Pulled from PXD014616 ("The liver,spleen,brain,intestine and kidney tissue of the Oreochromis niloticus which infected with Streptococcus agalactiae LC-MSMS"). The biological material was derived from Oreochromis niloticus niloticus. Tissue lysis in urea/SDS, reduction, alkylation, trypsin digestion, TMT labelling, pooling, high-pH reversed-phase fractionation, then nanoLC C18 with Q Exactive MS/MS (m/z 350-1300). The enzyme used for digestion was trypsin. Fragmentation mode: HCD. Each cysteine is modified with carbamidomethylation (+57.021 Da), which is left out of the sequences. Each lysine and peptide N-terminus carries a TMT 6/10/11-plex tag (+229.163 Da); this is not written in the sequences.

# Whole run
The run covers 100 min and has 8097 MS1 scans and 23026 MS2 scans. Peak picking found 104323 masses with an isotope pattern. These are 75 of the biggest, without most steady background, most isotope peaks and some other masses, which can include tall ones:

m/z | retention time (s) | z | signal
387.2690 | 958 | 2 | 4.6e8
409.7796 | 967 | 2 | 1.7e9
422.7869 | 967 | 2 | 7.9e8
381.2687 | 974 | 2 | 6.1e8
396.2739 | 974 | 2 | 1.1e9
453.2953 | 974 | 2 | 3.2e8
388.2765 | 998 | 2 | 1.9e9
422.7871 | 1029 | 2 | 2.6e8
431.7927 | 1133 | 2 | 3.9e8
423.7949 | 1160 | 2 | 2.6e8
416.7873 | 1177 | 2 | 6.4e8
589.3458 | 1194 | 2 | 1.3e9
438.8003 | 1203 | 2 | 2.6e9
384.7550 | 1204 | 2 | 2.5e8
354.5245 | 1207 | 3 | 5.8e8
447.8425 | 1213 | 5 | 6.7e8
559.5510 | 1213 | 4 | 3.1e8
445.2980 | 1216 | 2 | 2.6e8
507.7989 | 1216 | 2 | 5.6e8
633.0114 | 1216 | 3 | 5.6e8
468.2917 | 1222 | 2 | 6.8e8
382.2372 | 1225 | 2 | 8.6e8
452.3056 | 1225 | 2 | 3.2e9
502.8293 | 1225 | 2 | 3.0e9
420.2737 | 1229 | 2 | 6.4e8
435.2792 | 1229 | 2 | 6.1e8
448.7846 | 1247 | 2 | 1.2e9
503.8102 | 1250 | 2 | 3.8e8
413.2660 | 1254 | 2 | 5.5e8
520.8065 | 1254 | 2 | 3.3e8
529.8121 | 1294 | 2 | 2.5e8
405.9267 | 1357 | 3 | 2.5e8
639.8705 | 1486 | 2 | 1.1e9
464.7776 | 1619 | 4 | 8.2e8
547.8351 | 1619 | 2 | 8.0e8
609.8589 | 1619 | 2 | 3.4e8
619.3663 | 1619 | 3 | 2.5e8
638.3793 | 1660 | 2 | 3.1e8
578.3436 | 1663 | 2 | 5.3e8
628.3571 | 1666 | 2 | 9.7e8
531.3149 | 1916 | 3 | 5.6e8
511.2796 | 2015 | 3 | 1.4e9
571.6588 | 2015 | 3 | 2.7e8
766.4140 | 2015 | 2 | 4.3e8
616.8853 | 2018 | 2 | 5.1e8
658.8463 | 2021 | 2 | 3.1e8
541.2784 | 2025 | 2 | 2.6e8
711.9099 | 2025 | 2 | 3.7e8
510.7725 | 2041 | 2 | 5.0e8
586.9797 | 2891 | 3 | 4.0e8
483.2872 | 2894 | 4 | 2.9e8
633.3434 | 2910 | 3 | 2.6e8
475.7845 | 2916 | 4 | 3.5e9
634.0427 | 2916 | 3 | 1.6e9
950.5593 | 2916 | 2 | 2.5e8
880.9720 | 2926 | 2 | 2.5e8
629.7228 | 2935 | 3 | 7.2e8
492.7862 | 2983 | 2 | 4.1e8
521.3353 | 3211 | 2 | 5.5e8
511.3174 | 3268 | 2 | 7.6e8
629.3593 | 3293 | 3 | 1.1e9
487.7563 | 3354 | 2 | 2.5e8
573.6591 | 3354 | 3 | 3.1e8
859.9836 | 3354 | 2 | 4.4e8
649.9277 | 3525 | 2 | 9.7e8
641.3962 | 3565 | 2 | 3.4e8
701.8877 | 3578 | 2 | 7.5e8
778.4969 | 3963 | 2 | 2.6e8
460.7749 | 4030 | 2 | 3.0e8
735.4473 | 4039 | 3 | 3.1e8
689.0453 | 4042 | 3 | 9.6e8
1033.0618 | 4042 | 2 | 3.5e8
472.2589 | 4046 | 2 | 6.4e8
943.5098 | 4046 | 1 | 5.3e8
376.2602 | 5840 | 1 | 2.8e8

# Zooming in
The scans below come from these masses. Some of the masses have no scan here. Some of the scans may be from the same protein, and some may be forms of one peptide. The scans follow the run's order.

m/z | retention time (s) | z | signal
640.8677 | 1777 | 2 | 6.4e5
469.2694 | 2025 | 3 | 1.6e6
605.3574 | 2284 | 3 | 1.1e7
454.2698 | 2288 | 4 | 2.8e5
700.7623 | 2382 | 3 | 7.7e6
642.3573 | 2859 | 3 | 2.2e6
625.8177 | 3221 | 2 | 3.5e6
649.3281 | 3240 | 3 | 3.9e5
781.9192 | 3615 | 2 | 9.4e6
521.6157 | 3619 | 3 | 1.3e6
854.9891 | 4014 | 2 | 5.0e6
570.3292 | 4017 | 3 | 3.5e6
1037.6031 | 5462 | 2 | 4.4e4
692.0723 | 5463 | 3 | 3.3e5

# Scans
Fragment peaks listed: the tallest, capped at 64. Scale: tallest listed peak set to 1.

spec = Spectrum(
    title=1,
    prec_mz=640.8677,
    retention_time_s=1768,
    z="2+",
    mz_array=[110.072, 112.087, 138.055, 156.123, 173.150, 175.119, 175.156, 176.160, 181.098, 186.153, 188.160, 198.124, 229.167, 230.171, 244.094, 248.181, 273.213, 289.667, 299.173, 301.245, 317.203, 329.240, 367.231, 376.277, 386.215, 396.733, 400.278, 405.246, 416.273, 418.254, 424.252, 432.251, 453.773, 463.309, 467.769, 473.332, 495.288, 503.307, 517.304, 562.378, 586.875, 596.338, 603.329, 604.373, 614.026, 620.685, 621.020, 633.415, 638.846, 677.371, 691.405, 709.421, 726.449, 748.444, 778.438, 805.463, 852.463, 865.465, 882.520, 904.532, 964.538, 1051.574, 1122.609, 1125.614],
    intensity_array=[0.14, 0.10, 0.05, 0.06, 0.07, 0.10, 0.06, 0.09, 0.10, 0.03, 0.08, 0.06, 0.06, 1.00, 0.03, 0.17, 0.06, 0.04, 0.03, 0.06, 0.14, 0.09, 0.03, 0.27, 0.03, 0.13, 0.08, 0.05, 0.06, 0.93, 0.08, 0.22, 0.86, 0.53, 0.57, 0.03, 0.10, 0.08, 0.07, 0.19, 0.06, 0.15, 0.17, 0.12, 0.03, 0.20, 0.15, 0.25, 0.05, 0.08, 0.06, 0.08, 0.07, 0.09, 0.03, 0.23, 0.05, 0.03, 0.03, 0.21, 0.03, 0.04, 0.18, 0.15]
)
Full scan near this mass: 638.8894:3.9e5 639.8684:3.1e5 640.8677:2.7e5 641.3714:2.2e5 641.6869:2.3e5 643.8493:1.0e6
Annotated peaks:
| m/z | ion |
|---|---|
| 230.171 | whole tag |
| 317.203 | b1 |
| 376.277 | y1 |
| 416.273 | b2 |
| 503.307 | b3 |
| 604.373 | y3 |
| 677.371 | b5 |
| 691.405 | y4 |
| 778.438 | y5 |
| 865.465 | y6 |
| 964.538 | y7 |
First choice: SVSSSPMK, probability 90%
Source protein: CDC42 effector protein 4 (CDC42EP4, I3KY92)

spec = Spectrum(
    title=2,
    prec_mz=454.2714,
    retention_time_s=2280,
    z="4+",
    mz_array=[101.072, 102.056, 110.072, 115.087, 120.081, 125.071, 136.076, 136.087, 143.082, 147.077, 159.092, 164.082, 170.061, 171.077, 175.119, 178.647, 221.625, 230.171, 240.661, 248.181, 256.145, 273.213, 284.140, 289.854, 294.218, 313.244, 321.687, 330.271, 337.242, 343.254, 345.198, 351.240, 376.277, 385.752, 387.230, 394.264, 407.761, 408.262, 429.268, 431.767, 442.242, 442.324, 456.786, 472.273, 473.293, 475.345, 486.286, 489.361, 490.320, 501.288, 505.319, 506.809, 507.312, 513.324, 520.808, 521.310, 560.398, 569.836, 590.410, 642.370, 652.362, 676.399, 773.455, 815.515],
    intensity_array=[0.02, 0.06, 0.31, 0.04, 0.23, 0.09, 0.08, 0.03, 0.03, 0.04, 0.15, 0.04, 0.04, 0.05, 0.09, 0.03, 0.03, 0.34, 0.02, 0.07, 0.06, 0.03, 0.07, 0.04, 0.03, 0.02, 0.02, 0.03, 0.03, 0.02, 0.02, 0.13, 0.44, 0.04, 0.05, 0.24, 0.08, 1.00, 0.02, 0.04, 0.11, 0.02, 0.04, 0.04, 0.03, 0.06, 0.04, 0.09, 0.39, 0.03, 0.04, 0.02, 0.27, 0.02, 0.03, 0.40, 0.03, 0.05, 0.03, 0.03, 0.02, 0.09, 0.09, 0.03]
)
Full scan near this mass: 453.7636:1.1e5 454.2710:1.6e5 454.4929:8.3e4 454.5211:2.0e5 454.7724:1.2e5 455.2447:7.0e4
Annotated peaks:
| m/z | ion |
|---|---|
| 102.056 | Imm-E |
| 159.092 | Imm-W |
| 230.171 | whole tag |
| 256.145 | internal PW-CO |
| 284.140 | internal PW |
| 294.218 | b1++ |
| 351.240 | b2++ |
| 376.277 | y1 |
| 387.230 | y4++ |
| 408.262 | b3++ |
| 456.786 | b4++ |
| 473.293 | y2-NH3 |
| 490.320 | y2 |
| 521.310 | b5++ |
| 569.836 | b6++ |
| 676.399 | y3 |
| 773.455 | y4 |
| 815.515 | b3 |
First choice: KNNPEPWNK, probability 99%
Source protein: Cytochrome c oxidase subunit NDUFA4 (A0A669EZH0)

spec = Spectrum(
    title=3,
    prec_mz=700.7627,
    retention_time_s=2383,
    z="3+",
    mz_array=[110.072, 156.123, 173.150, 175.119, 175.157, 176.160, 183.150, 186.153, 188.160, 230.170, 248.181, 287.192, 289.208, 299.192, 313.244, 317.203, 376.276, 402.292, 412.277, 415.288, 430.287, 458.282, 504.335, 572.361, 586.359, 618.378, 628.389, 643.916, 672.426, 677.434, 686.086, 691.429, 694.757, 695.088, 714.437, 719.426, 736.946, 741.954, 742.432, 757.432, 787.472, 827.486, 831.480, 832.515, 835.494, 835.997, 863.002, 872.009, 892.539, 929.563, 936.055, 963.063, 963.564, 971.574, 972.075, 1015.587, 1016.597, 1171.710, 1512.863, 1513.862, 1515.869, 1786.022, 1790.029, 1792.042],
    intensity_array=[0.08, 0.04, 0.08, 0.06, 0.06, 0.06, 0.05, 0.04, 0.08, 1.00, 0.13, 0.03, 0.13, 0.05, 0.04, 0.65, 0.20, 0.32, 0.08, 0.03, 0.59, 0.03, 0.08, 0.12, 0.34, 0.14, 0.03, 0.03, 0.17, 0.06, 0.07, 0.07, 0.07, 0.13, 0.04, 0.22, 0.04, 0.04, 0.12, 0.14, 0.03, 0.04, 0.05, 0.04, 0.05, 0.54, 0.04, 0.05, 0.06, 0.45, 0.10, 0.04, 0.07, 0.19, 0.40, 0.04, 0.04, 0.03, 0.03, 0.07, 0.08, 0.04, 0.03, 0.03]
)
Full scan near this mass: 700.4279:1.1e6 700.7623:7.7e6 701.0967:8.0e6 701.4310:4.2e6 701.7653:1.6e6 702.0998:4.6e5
Annotated peaks:
| m/z | ion |
|---|---|
| 230.170 | whole tag |
| 289.208 | a1 |
| 317.203 | b1 |
| 376.276 | y1 |
| 402.292 | a2 |
| 412.277 | b2-H2O |
| 415.288 | internal GK |
| 430.287 | b2 |
| 504.335 | y2 |
| 586.359 | b7++ |
| 618.378 | y3 |
| 628.389 | b4 |
| 643.916 | y7++ |
| 672.426 | y8++ |
| 691.429 | b9++ |
| 694.757 | parent-H2O+++ |
| 695.088 | parent-NH3+++ |
| 719.426 | y4 |
| 736.946 | y9++ |
| 741.954 | b10++ |
| 742.432 | internal PTEGK |
| 757.432 | b5 |
| 787.472 | y10++ |
| 827.486 | y11-NH3++ |
| 832.515 | y5 |
| 835.997 | y11++ |
| 863.002 | b12++ |
| 892.539 | y12++ |
| 929.563 | y6 |
| 1171.710 | b7 |
First choice: SIPTEGKPITNQK, probability 99%
Source protein: Bleomycin hydrolase (BLMH, I3JMG2)

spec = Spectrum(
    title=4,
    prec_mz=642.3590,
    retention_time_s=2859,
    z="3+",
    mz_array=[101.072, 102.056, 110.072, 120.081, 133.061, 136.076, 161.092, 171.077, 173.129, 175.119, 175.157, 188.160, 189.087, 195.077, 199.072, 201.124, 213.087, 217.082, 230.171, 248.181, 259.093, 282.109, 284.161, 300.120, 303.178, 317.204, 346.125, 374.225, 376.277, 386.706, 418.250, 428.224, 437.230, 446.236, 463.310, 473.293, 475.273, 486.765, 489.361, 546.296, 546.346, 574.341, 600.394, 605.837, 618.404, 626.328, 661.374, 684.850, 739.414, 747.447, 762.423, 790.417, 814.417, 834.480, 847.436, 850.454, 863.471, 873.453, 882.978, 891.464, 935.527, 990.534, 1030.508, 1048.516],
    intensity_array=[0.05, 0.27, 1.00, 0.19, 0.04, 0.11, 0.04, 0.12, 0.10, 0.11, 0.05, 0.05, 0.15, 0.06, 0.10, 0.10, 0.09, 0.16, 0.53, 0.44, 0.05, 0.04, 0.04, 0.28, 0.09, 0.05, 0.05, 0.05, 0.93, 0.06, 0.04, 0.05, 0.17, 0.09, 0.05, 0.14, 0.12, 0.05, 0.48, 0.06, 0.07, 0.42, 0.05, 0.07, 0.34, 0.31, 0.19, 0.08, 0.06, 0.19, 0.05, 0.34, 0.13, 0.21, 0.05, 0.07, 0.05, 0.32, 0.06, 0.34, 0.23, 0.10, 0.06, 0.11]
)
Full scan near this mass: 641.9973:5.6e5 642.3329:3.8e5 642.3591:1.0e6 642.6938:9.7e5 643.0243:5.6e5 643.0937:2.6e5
Annotated peaks:
| m/z | ion |
|---|---|
| 102.056 | Imm-E |
| 161.092 | internal TS-CO |
| 171.077 | internal TS-H2O |
| 173.129 | internal TV-CO |
| 189.087 | internal TS |
| 199.072 | internal SE-H2O |
| 201.124 | internal TV |
| 217.082 | internal SE |
| 230.171 | whole tag |
| 259.093 | internal EE |
| 317.204 | b1 |
| 346.125 | internal SEE |
| 374.225 | y4++ |
| 376.277 | y1 |
| 418.250 | b2 |
| 475.273 | b3 |
| 489.361 | y2 |
| 546.346 | a4 |
| 574.341 | b4 |
| 600.394 | y3-H2O |
| 618.404 | y3 |
| 661.374 | b5 |
| 747.447 | y4 |
| 762.423 | a6 |
| 790.417 | b6 |
| 834.480 | y5 |
| 863.471 | a7 |
| 873.453 | b7-H2O |
| 891.464 | b7 |
| 935.527 | y6 |
| 990.534 | b8 |
First choice: STGVSETVTSEELK, probability 90%
Source protein: Uridylate-specific endoribonuclease (si:dkey-222f8.3, A0A669BL65)

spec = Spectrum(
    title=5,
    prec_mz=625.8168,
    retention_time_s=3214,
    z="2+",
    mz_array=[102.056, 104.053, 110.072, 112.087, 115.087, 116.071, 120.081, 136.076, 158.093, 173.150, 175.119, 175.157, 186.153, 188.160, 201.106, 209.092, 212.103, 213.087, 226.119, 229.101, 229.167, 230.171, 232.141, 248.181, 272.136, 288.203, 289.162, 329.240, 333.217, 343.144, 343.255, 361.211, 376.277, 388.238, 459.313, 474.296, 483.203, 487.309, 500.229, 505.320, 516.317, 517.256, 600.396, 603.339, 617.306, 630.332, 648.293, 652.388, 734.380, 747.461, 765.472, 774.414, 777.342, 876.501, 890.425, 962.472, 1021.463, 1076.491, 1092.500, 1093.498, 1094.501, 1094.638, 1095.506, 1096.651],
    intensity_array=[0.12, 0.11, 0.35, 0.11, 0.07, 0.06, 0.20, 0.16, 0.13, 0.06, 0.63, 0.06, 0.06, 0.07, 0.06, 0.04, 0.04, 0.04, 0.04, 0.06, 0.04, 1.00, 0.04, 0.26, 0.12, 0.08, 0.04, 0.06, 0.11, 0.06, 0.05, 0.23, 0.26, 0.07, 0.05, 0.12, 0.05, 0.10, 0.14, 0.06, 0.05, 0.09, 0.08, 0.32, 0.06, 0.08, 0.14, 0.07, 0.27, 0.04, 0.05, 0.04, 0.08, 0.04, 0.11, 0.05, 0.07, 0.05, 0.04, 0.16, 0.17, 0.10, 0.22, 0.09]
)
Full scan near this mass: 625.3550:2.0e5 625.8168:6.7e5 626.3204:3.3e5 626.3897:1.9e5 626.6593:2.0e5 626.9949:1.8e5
Annotated peaks:
| m/z | ion |
|---|---|
| 102.056 | Imm-E |
| 104.053 | Imm-M |
| 112.087 | Imm-R-NH3 |
| 158.093 | y1-NH3 |
| 175.119 | y1 |
| 230.171 | whole tag |
| 272.136 | y2-NH3 |
| 289.162 | y2 |
| 333.217 | a1 |
| 343.144 | internal PMN |
| 361.211 | b1 |
| 474.296 | b2 |
| 500.229 | y4-NH3 |
| 517.256 | y4 |
| 603.339 | b3 |
| 617.306 | parent-NH3++ |
| 648.293 | y5 |
| 734.380 | b4 |
| 777.342 | y6 |
| 890.425 | y7 |
| 962.472 | b6 |
First choice: MIEMPMNR, probability 99%
Source protein: RNA-binding protein with serine-rich domain 1 (LOC100693928, I3KUB5)
Probably co-isolated: GTVLFEK (2+), giving y1 376.277, b2 388.238, b3 487.309, y2 505.320, b4 600.396, y3 652.388, b5 747.461, y4 765.472, b6 876.501

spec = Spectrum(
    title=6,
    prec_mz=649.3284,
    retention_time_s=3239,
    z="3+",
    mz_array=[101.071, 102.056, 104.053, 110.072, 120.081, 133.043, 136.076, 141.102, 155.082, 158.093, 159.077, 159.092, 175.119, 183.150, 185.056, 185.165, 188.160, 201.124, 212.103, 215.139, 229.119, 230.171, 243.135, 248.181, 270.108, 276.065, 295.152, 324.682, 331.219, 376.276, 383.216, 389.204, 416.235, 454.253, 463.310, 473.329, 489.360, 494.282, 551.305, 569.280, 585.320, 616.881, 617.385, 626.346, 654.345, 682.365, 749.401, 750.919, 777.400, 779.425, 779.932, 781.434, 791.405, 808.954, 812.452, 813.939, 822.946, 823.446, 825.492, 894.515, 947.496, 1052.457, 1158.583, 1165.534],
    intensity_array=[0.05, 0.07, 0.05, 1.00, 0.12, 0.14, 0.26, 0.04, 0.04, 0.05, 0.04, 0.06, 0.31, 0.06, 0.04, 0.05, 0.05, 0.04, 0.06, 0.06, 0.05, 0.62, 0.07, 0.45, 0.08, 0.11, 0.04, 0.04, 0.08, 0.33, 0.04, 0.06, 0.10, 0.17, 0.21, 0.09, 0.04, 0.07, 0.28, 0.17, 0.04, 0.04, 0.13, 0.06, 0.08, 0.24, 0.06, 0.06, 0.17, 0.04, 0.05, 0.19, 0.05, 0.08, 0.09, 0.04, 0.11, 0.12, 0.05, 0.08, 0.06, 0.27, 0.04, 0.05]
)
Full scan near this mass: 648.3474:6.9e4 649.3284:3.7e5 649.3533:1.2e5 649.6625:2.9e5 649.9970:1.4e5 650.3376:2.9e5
Annotated peaks:
| m/z | ion |
|---|---|
| 102.056 | Imm-E |
| 110.072 | Imm-H |
| 133.043 | Imm-C(cam) |
| 136.076 | Imm-Y |
| 155.082 | internal GP |
| 158.093 | y1-NH3 |
| 175.119 | y1 |
| 201.124 | internal DL-CO |
| 229.119 | internal DL |
| 230.171 | whole tag |
| 276.065 | internal CD |
| 295.152 | y2-NH3 |
| 331.219 | b1 |
| 383.216 | y3 |
| 454.253 | y4 |
| 494.282 | b2 |
| 551.305 | b3 |
| 569.280 | y5 |
| 682.365 | y6 |
| 749.401 | a5 |
| 777.400 | b5 |
| 781.434 | y7 |
| 894.515 | y8 |
| 1052.457 | b7 |
| 1165.534 | b8 |
First choice: TYGPECDLVLDAAHR, probability 99%
Source protein: Ataxin 2 (ATXN2, A0A669B267)

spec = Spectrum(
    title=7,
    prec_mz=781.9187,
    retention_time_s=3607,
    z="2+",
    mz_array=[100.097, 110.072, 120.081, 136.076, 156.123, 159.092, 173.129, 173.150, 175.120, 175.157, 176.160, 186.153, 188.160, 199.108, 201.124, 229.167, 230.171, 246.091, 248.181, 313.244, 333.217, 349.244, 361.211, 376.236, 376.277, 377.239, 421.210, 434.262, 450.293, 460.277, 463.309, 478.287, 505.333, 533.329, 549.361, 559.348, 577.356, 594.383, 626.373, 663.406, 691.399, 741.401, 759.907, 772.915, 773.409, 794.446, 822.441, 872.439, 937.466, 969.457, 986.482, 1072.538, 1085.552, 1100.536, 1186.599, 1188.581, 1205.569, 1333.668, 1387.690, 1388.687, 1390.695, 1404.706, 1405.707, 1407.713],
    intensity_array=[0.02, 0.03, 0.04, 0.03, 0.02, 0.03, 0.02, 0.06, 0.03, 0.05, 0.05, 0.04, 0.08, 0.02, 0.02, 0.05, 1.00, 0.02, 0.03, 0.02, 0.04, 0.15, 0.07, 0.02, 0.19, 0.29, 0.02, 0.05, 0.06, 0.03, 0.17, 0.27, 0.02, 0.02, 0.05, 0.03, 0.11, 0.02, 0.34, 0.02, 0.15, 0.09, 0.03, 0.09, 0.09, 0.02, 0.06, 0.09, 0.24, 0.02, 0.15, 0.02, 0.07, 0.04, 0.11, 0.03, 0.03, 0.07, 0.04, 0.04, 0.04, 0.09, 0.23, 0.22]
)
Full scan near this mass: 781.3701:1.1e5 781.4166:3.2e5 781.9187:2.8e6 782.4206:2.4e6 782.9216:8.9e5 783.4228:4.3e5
Annotated peaks:
| m/z | ion |
|---|---|
| 120.081 | Imm-F |
| 136.076 | Imm-Y |
| 173.129 | internal TV-CO |
| 201.124 | internal TV |
| 230.171 | whole tag |
| 246.091 | internal NM |
| 349.244 | a1 |
| 376.277 | y1 |
| 377.239 | b1 |
| 450.293 | a2 |
| 460.277 | b2-H2O |
| 463.309 | y2 |
| 478.287 | b2 |
| 549.361 | a3 |
| 559.348 | b3-H2O |
| 577.356 | b3 |
| 626.373 | y3 |
| 663.406 | a4 |
| 691.399 | b4 |
| 741.401 | y4 |
| 772.915 | parent-H2O++ |
| 773.409 | parent-NH3++ |
| 794.446 | a5 |
| 822.441 | b5 |
| 872.439 | y5 |
| 937.466 | b6 |
| 969.457 | y6-NH3 |
| 986.482 | y6 |
| 1072.538 | a7 |
| 1085.552 | y7 |
| 1100.536 | b7 |
| 1186.599 | y8 |
First choice: FTVNMDYSK, probability 99%
Source protein: a variant or close relative of Cytochrome c oxidase subunit NDUFA4 (A0A669EZH0)

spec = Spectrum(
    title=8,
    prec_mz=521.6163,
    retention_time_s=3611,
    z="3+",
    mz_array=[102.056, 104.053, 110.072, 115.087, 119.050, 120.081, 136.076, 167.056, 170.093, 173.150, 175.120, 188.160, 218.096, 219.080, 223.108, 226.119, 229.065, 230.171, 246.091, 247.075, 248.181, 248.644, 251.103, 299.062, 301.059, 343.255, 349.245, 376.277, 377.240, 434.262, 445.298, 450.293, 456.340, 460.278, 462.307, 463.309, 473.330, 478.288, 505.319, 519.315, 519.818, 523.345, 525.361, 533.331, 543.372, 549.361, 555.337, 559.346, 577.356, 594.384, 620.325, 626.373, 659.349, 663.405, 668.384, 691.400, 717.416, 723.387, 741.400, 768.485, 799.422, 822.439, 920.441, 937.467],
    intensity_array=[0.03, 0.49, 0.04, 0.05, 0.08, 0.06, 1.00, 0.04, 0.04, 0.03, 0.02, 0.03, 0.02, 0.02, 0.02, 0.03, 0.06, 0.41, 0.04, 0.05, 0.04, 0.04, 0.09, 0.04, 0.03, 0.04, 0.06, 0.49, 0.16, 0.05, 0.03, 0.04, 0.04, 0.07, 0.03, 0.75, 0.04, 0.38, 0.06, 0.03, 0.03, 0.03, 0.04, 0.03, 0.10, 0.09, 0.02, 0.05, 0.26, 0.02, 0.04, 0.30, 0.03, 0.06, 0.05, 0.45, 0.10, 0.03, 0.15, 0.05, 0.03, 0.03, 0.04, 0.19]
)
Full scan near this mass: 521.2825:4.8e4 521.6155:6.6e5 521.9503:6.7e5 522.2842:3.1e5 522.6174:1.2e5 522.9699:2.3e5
The same neutral mass as scan 7, at another charge and at about the same time. Recurring here: scan 7's b3, b4, b5, b6, y1, y2, y3 and y4.
Annotated peaks:
| m/z | ion |
|---|---|
| 104.053 | Imm-M |
| 120.081 | Imm-F |
| 136.076 | Imm-Y |
| 218.096 | internal NM-CO |
| 219.080 | internal MD-CO |
| 223.108 | internal YS-CO |
| 230.171 | whole tag |
| 246.091 | internal NM |
| 247.075 | internal MD |
| 251.103 | internal YS |
| 349.245 | a1 |
| 376.277 | y1 |
| 377.240 | b1 |
| 445.298 | y2-H2O |
| 450.293 | a2 |
| 460.278 | b2-H2O |
| 463.309 | y2 |
| 478.288 | b2 |
| 549.361 | a3 |
| 559.346 | b3-H2O |
| 577.356 | b3 |
| 626.373 | y3 |
| 663.405 | a4 |
| 691.400 | b4 |
| 723.387 | y4-H2O |
| 741.400 | y4 |
| 822.439 | b5 |
| 920.441 | b6-NH3 |
| 937.467 | b6 |
First choice: FTVNMDYSK, probability 99%
Source protein: a variant or close relative of Cytochrome c oxidase subunit NDUFA4 (A0A669EZH0)

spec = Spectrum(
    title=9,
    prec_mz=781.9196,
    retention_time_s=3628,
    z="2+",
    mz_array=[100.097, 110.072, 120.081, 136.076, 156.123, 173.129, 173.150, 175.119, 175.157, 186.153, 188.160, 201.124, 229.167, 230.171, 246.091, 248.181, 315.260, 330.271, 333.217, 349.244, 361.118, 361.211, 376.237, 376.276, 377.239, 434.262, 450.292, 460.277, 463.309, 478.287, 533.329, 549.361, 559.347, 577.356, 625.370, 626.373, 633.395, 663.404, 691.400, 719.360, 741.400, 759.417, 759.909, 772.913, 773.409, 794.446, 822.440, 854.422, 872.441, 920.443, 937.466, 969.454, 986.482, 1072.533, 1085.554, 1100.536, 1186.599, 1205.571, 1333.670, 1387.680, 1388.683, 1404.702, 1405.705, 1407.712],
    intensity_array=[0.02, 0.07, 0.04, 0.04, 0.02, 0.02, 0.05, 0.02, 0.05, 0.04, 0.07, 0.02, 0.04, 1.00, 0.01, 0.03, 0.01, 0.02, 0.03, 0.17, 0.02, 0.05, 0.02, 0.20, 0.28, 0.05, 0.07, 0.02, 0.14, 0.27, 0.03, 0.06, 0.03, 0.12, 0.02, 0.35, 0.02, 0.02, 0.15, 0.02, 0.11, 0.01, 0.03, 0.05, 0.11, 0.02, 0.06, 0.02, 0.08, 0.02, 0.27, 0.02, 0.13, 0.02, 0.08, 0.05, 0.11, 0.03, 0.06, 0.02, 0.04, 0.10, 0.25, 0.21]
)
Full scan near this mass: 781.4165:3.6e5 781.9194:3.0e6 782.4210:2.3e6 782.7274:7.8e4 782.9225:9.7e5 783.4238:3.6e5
The same precursor as scan 7 and at about the same time. The peaks in common include that scan's y1, y2, y3, y4, y5, y6, y7 and y8.
Annotated peaks:
| m/z | ion |
|---|---|
| 120.081 | Imm-F |
| 136.076 | Imm-Y |
| 173.129 | internal TV-CO |
| 201.124 | internal TV |
| 230.171 | whole tag |
| 246.091 | internal NM |
| 349.244 | a1 |
| 361.118 | internal NMD |
| 376.276 | y1 |
| 377.239 | b1 |
| 450.292 | a2 |
| 460.277 | b2-H2O |
| 463.309 | y2 |
| 478.287 | b2 |
| 549.361 | a3 |
| 559.347 | b3-H2O |
| 577.356 | b3 |
| 626.373 | y3 |
| 663.404 | a4 |
| 691.400 | b4 |
| 741.400 | y4 |
| 772.913 | parent-H2O++ |
| 773.409 | parent-NH3++ |
| 794.446 | a5 |
| 822.440 | b5 |
| 854.422 | y5-H2O |
| 872.441 | y5 |
| 920.443 | b6-NH3 |
| 937.466 | b6 |
| 969.454 | y6-NH3 |
| 986.482 | y6 |
| 1072.533 | a7 |
| 1085.554 | y7 |
| 1100.536 | b7 |
| 1186.599 | y8 |
First choice: FTVNMDYSK, probability 99%
Source protein: a variant or close relative of Cytochrome c oxidase subunit NDUFA4 (A0A669EZH0)

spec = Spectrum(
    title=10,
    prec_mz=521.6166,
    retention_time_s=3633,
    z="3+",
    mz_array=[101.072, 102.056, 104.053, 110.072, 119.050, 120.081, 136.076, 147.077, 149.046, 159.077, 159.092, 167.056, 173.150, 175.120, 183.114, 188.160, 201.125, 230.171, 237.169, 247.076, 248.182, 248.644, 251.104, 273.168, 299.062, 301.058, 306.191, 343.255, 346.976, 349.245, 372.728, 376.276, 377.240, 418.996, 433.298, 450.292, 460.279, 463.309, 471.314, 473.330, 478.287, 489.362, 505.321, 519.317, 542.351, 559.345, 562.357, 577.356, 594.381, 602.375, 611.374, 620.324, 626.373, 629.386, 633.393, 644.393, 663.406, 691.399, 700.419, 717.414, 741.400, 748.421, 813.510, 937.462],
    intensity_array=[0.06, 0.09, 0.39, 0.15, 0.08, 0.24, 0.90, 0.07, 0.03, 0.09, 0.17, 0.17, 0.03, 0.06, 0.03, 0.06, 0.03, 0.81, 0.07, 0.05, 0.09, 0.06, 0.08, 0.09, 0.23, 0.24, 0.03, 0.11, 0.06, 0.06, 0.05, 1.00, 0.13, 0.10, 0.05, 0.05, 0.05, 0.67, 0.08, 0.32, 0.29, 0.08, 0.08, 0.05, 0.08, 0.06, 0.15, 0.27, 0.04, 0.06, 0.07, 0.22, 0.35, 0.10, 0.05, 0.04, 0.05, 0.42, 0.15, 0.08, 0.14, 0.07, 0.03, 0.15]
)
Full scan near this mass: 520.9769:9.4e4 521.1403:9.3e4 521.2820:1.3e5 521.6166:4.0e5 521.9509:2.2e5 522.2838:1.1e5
Same precursor as scan 8 and at about the same time. Recurring here: scan 8's b2, b3, b4, b6, y1, y2, y3 and y4.
Annotated peaks:
| m/z | ion |
|---|---|
| 104.053 | Imm-M |
| 120.081 | Imm-F |
| 136.076 | Imm-Y |
| 183.114 | internal TV-H2O |
| 201.125 | internal TV |
| 230.171 | whole tag |
| 247.076 | internal MD |
| 251.104 | internal YS |
| 349.245 | a1 |
| 376.276 | y1 |
| 377.240 | b1 |
| 450.292 | a2 |
| 460.279 | b2-H2O |
| 463.309 | y2 |
| 478.287 | b2 |
| 559.345 | b3-H2O |
| 577.356 | b3 |
| 626.373 | y3 |
| 663.406 | a4 |
| 691.399 | b4 |
| 741.400 | y4 |
| 937.462 | b6 |
First choice: FTVNMDYSK, probability 99%
Source protein: a variant or close relative of Cytochrome c oxidase subunit NDUFA4 (A0A669EZH0)

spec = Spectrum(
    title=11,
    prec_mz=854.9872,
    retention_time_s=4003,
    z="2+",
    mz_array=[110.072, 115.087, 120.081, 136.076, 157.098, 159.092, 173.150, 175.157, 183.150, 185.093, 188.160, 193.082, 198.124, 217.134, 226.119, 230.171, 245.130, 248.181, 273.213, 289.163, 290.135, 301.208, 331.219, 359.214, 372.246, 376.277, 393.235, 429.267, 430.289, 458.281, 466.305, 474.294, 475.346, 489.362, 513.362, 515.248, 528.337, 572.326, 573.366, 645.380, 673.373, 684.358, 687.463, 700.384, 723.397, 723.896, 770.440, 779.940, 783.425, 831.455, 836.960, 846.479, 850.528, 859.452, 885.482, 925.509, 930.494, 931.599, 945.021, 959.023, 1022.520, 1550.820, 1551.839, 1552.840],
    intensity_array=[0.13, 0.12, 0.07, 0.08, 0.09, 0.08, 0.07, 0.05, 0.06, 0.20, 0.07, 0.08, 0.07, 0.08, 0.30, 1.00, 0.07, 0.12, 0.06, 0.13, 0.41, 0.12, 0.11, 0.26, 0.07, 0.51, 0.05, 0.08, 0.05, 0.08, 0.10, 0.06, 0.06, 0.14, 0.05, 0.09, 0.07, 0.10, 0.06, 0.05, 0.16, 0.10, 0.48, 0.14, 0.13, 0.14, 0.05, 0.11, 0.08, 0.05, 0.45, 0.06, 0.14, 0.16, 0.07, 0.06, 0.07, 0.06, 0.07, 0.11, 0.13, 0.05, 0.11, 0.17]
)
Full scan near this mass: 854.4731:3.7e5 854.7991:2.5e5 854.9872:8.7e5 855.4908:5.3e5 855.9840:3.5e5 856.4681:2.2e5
Annotated peaks:
| m/z | ion |
|---|---|
| 136.076 | Imm-Y |
| 159.092 | Imm-W |
| 230.171 | whole tag |
| 331.219 | a1 |
| 359.214 | b1 |
| 376.277 | y1 |
| 430.289 | a2 |
| 458.281 | b2 |
| 489.362 | y2 |
| 572.326 | b3 |
| 645.380 | a4 |
| 673.373 | b4 |
| 687.463 | y4 |
| 831.455 | a5 |
| 846.479 | parent-NH3++ |
| 850.528 | y5 |
| 859.452 | b5 |
| 1022.520 | b6 |
First choice: EVNTWYPTLK, probability 99%
Source protein: Translocator protein (tspo, A0A669FBI7)

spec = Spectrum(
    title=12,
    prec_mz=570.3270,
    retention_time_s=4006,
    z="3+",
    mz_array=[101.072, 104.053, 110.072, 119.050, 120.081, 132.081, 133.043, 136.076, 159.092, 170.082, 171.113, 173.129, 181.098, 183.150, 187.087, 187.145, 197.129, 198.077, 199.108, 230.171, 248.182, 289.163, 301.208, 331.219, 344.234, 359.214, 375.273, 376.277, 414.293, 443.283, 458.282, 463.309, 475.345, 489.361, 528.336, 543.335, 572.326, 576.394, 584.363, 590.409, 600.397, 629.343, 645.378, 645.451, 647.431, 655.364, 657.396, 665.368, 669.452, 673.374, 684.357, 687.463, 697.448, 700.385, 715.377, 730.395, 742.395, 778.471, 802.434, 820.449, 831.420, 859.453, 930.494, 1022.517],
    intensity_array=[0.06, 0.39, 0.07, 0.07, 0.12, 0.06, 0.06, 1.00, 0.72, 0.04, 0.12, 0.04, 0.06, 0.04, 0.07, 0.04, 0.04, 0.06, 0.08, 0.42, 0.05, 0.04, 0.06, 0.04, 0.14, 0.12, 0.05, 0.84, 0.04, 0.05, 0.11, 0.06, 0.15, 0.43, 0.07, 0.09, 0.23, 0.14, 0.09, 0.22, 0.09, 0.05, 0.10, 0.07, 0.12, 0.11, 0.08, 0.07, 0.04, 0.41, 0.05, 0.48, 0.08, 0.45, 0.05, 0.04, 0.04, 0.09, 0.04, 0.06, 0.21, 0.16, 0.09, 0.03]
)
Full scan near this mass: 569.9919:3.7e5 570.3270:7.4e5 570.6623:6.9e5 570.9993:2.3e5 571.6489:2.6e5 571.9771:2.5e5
The same neutral mass as scan 11, at another charge and at about the same time. Recurring here: scan 11's b2, b3, b4, b5, b6, y1, y2 and y4.
Annotated peaks:
| m/z | ion |
|---|---|
| 136.076 | Imm-Y |
| 159.092 | Imm-W |
| 171.113 | internal PT-CO |
| 181.098 | internal PT-H2O |
| 199.108 | internal PT |
| 230.171 | whole tag |
| 331.219 | a1 |
| 344.234 | y4++ |
| 359.214 | b1 |
| 376.277 | y1 |
| 458.282 | b2 |
| 489.361 | y2 |
| 572.326 | b3 |
| 590.409 | y3 |
| 645.378 | a4 |
| 655.364 | b4-H2O |
| 669.452 | y4-H2O |
| 673.374 | b4 |
| 687.463 | y4 |
| 859.453 | b5 |
| 1022.517 | b6 |
First choice: EVNTWYPTLK, probability 99%
Source protein: Translocator protein (tspo, A0A669FBI7)

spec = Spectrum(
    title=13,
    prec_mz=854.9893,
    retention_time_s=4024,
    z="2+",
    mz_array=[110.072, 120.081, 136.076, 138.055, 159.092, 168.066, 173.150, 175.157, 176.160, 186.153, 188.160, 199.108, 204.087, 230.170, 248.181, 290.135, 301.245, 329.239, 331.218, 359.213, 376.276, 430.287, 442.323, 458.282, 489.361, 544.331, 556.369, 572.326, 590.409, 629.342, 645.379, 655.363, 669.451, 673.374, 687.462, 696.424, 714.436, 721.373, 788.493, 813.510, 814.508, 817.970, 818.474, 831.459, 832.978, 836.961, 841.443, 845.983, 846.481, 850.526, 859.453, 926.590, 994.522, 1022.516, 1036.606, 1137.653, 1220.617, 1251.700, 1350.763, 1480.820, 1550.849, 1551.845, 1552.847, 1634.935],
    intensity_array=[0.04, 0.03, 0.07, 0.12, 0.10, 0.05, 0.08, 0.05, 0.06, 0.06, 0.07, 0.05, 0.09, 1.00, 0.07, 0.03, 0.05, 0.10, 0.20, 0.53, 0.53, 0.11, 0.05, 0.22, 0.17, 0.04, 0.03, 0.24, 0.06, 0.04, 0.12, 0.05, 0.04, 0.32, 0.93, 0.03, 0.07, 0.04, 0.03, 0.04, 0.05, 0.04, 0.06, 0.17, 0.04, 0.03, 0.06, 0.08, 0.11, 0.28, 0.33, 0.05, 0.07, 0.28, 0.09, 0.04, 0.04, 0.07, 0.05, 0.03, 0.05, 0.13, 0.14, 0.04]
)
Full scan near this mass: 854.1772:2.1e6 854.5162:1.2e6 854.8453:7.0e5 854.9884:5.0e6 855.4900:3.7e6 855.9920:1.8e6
Same precursor as scan 11 and at about the same time. Shared peaks include scan 11's b3, b4, b5, b6, y1, y2, y4 and y5.
Annotated peaks:
| m/z | ion |
|---|---|
| 136.076 | Imm-Y |
| 159.092 | Imm-W |
| 199.108 | internal PT |
| 230.170 | whole tag |
| 331.218 | a1 |
| 359.213 | b1 |
| 376.276 | y1 |
| 430.287 | a2 |
| 458.282 | b2 |
| 489.361 | y2 |
| 544.331 | a3 |
| 572.326 | b3 |
| 590.409 | y3 |
| 645.379 | a4 |
| 655.363 | b4-H2O |
| 669.451 | y4-H2O |
| 673.374 | b4 |
| 687.462 | y4 |
| 831.459 | a5 |
| 841.443 | b5-H2O |
| 845.983 | parent-H2O++ |
| 846.481 | parent-NH3++ |
| 850.526 | y5 |
| 859.453 | b5 |
| 994.522 | a6 |
| 1022.516 | b6 |
| 1036.606 | y6 |
| 1137.653 | y7 |
| 1220.617 | b8 |
| 1251.700 | y8 |
| 1350.763 | y9 |
First choice: EVNTWYPTLK, probability 99%
Source protein: Translocator protein (tspo, A0A669FBI7)
Probably co-isolated: VLNASVIPEGQFIDNKK (3+), giving b2 442.323, b3 556.369, b5 714.436, b6 813.510, b7 926.590

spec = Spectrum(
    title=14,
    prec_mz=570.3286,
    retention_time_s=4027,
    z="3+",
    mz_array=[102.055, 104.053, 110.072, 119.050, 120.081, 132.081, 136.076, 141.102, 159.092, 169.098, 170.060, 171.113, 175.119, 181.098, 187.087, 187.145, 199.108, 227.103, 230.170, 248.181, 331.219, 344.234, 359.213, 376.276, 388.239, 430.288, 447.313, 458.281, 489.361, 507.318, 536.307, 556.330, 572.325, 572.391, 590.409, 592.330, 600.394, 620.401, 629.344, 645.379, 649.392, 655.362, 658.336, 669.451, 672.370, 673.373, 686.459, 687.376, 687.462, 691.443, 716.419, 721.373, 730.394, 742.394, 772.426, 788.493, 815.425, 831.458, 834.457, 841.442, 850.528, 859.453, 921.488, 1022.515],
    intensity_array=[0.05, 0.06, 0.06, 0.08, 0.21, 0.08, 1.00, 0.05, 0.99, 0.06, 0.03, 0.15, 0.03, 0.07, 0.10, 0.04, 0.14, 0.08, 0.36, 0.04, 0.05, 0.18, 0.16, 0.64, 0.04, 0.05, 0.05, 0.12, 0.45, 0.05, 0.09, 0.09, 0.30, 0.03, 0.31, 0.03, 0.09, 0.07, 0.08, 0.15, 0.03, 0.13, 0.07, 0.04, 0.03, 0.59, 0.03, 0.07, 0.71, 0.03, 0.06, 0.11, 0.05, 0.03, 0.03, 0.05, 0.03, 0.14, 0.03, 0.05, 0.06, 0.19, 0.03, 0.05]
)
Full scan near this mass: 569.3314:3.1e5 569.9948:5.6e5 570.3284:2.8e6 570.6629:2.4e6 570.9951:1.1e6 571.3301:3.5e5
The same neutral mass as scan 13, in a different charge state and at about the same time. Shared peaks include scan 13's b4, b5, b6, y1, y2, y3, y4 and y5.
Annotated peaks:
| m/z | ion |
|---|---|
| 102.055 | Imm-E |
| 136.076 | Imm-Y |
| 159.092 | Imm-W |
| 171.113 | internal PT-CO |
| 181.098 | internal PT-H2O |
| 199.108 | internal PT |
| 230.170 | whole tag |
| 331.219 | a1 |
| 344.234 | y4++ |
| 359.213 | b1 |
| 376.276 | y1 |
| 430.288 | a2 |
| 458.281 | b2 |
| 489.361 | y2 |
| 572.325 | b3 |
| 590.409 | y3 |
| 645.379 | a4 |
| 655.362 | b4-H2O |
| 669.451 | y4-H2O |
| 673.373 | b4 |
| 687.462 | y4 |
| 831.458 | a5 |
| 841.442 | b5-H2O |
| 850.528 | y5 |
| 859.453 | b5 |
| 1022.515 | b6 |
First choice: EVNTWYPTLK, probability 99%
Source protein: Translocator protein (tspo, A0A669FBI7)

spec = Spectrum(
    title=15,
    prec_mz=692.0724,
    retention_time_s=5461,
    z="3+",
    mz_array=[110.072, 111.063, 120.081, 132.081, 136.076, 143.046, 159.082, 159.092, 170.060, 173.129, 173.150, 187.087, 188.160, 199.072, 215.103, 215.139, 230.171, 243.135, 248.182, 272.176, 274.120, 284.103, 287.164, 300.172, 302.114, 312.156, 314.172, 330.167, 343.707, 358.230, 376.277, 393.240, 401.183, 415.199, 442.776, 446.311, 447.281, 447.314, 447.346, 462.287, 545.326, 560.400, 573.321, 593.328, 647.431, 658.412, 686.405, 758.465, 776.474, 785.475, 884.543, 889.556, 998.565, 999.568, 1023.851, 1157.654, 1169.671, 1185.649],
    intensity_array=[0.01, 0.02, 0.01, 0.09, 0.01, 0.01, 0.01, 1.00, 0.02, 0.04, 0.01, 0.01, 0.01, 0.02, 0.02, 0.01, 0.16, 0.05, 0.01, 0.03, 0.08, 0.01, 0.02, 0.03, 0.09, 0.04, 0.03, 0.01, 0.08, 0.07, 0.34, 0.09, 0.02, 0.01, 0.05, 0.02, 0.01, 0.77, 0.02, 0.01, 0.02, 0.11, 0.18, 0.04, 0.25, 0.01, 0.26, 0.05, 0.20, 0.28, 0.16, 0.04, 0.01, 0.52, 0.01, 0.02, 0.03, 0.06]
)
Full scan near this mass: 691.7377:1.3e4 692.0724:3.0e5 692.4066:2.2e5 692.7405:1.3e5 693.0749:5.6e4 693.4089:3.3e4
Annotated peaks:
| m/z | ion |
|---|---|
| 159.092 | Imm-W |
| 215.103 | internal VD |
| 215.139 | internal LE-CO |
| 230.171 | whole tag |
| 243.135 | internal LE |
| 272.176 | internal WL-CO |
| 274.120 | internal DW-CO |
| 300.172 | internal WL |
| 302.114 | internal DW |
| 312.156 | internal LES-H2O |
| 314.172 | internal VVD |
| 330.167 | internal LES |
| 358.230 | b1 |
| 376.277 | y1 |
| 401.183 | internal VDW |
| 415.199 | internal DWL |
| 447.314 | y2 |
| 545.326 | a3 |
| 560.400 | y3 |
| 573.321 | b3 |
| 647.431 | y4 |
| 658.412 | a4 |
| 686.405 | b4 |
| 758.465 | y5-H2O |
| 776.474 | y5 |
| 785.475 | b5 |
| 884.543 | b6 |
| 889.556 | y6 |
| 999.568 | b7 |
| 1157.654 | a8 |
| 1185.649 | b8 |
First choice: QSQLVVDWLESIAK, probability 99%
Source protein: Nuclear pore complex protein (NUP107, I3KNI4)

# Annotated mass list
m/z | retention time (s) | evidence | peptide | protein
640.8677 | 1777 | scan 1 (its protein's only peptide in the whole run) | SVSSSPMK | CDC42EP4 (rests on one peptide)
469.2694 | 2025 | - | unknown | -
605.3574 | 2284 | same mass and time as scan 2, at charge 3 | KNNPEPWNK | Cytochrome c oxidase subunit NDUFA4 (A0A669EZH0)
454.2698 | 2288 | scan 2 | KNNPEPWNK | Cytochrome c oxidase subunit NDUFA4 (A0A669EZH0)
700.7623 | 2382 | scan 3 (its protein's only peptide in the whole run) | SIPTEGKPITNQK | BLMH (rests on one peptide)
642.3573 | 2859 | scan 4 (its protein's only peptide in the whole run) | STGVSETVTSEELK | si:dkey-222f8.3 (rests on one peptide)
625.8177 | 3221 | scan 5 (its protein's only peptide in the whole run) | MIEMPMNR | RNA-binding protein with serine-rich domain 1 (I3KUB5) (rests on one peptide)
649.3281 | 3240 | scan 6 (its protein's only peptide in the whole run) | TYGPECDLVLDAAHR | ATXN2 (rests on one peptide)
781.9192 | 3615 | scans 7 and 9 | FTVNMDYSK | a variant or close relative of Cytochrome c oxidase subunit NDUFA4 (A0A669EZH0)
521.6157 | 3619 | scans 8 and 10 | FTVNMDYSK | a variant or close relative of Cytochrome c oxidase subunit NDUFA4 (A0A669EZH0)
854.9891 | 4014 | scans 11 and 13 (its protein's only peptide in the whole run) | EVNTWYPTLK | tspo (rests on one peptide)
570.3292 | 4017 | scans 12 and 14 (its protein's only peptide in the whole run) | EVNTWYPTLK | tspo (rests on one peptide)
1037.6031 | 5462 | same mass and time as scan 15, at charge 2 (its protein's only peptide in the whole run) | QSQLVVDWLESIAK | NUP107 (rests on one peptide)
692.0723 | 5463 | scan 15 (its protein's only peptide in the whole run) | QSQLVVDWLESIAK | NUP107 (rests on one peptide)

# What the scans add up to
- Scans 2, 7, 8, 9 and 10: 2 peptides of Cytochrome c oxidase subunit NDUFA4 (A0A669EZH0) or of its close relatives.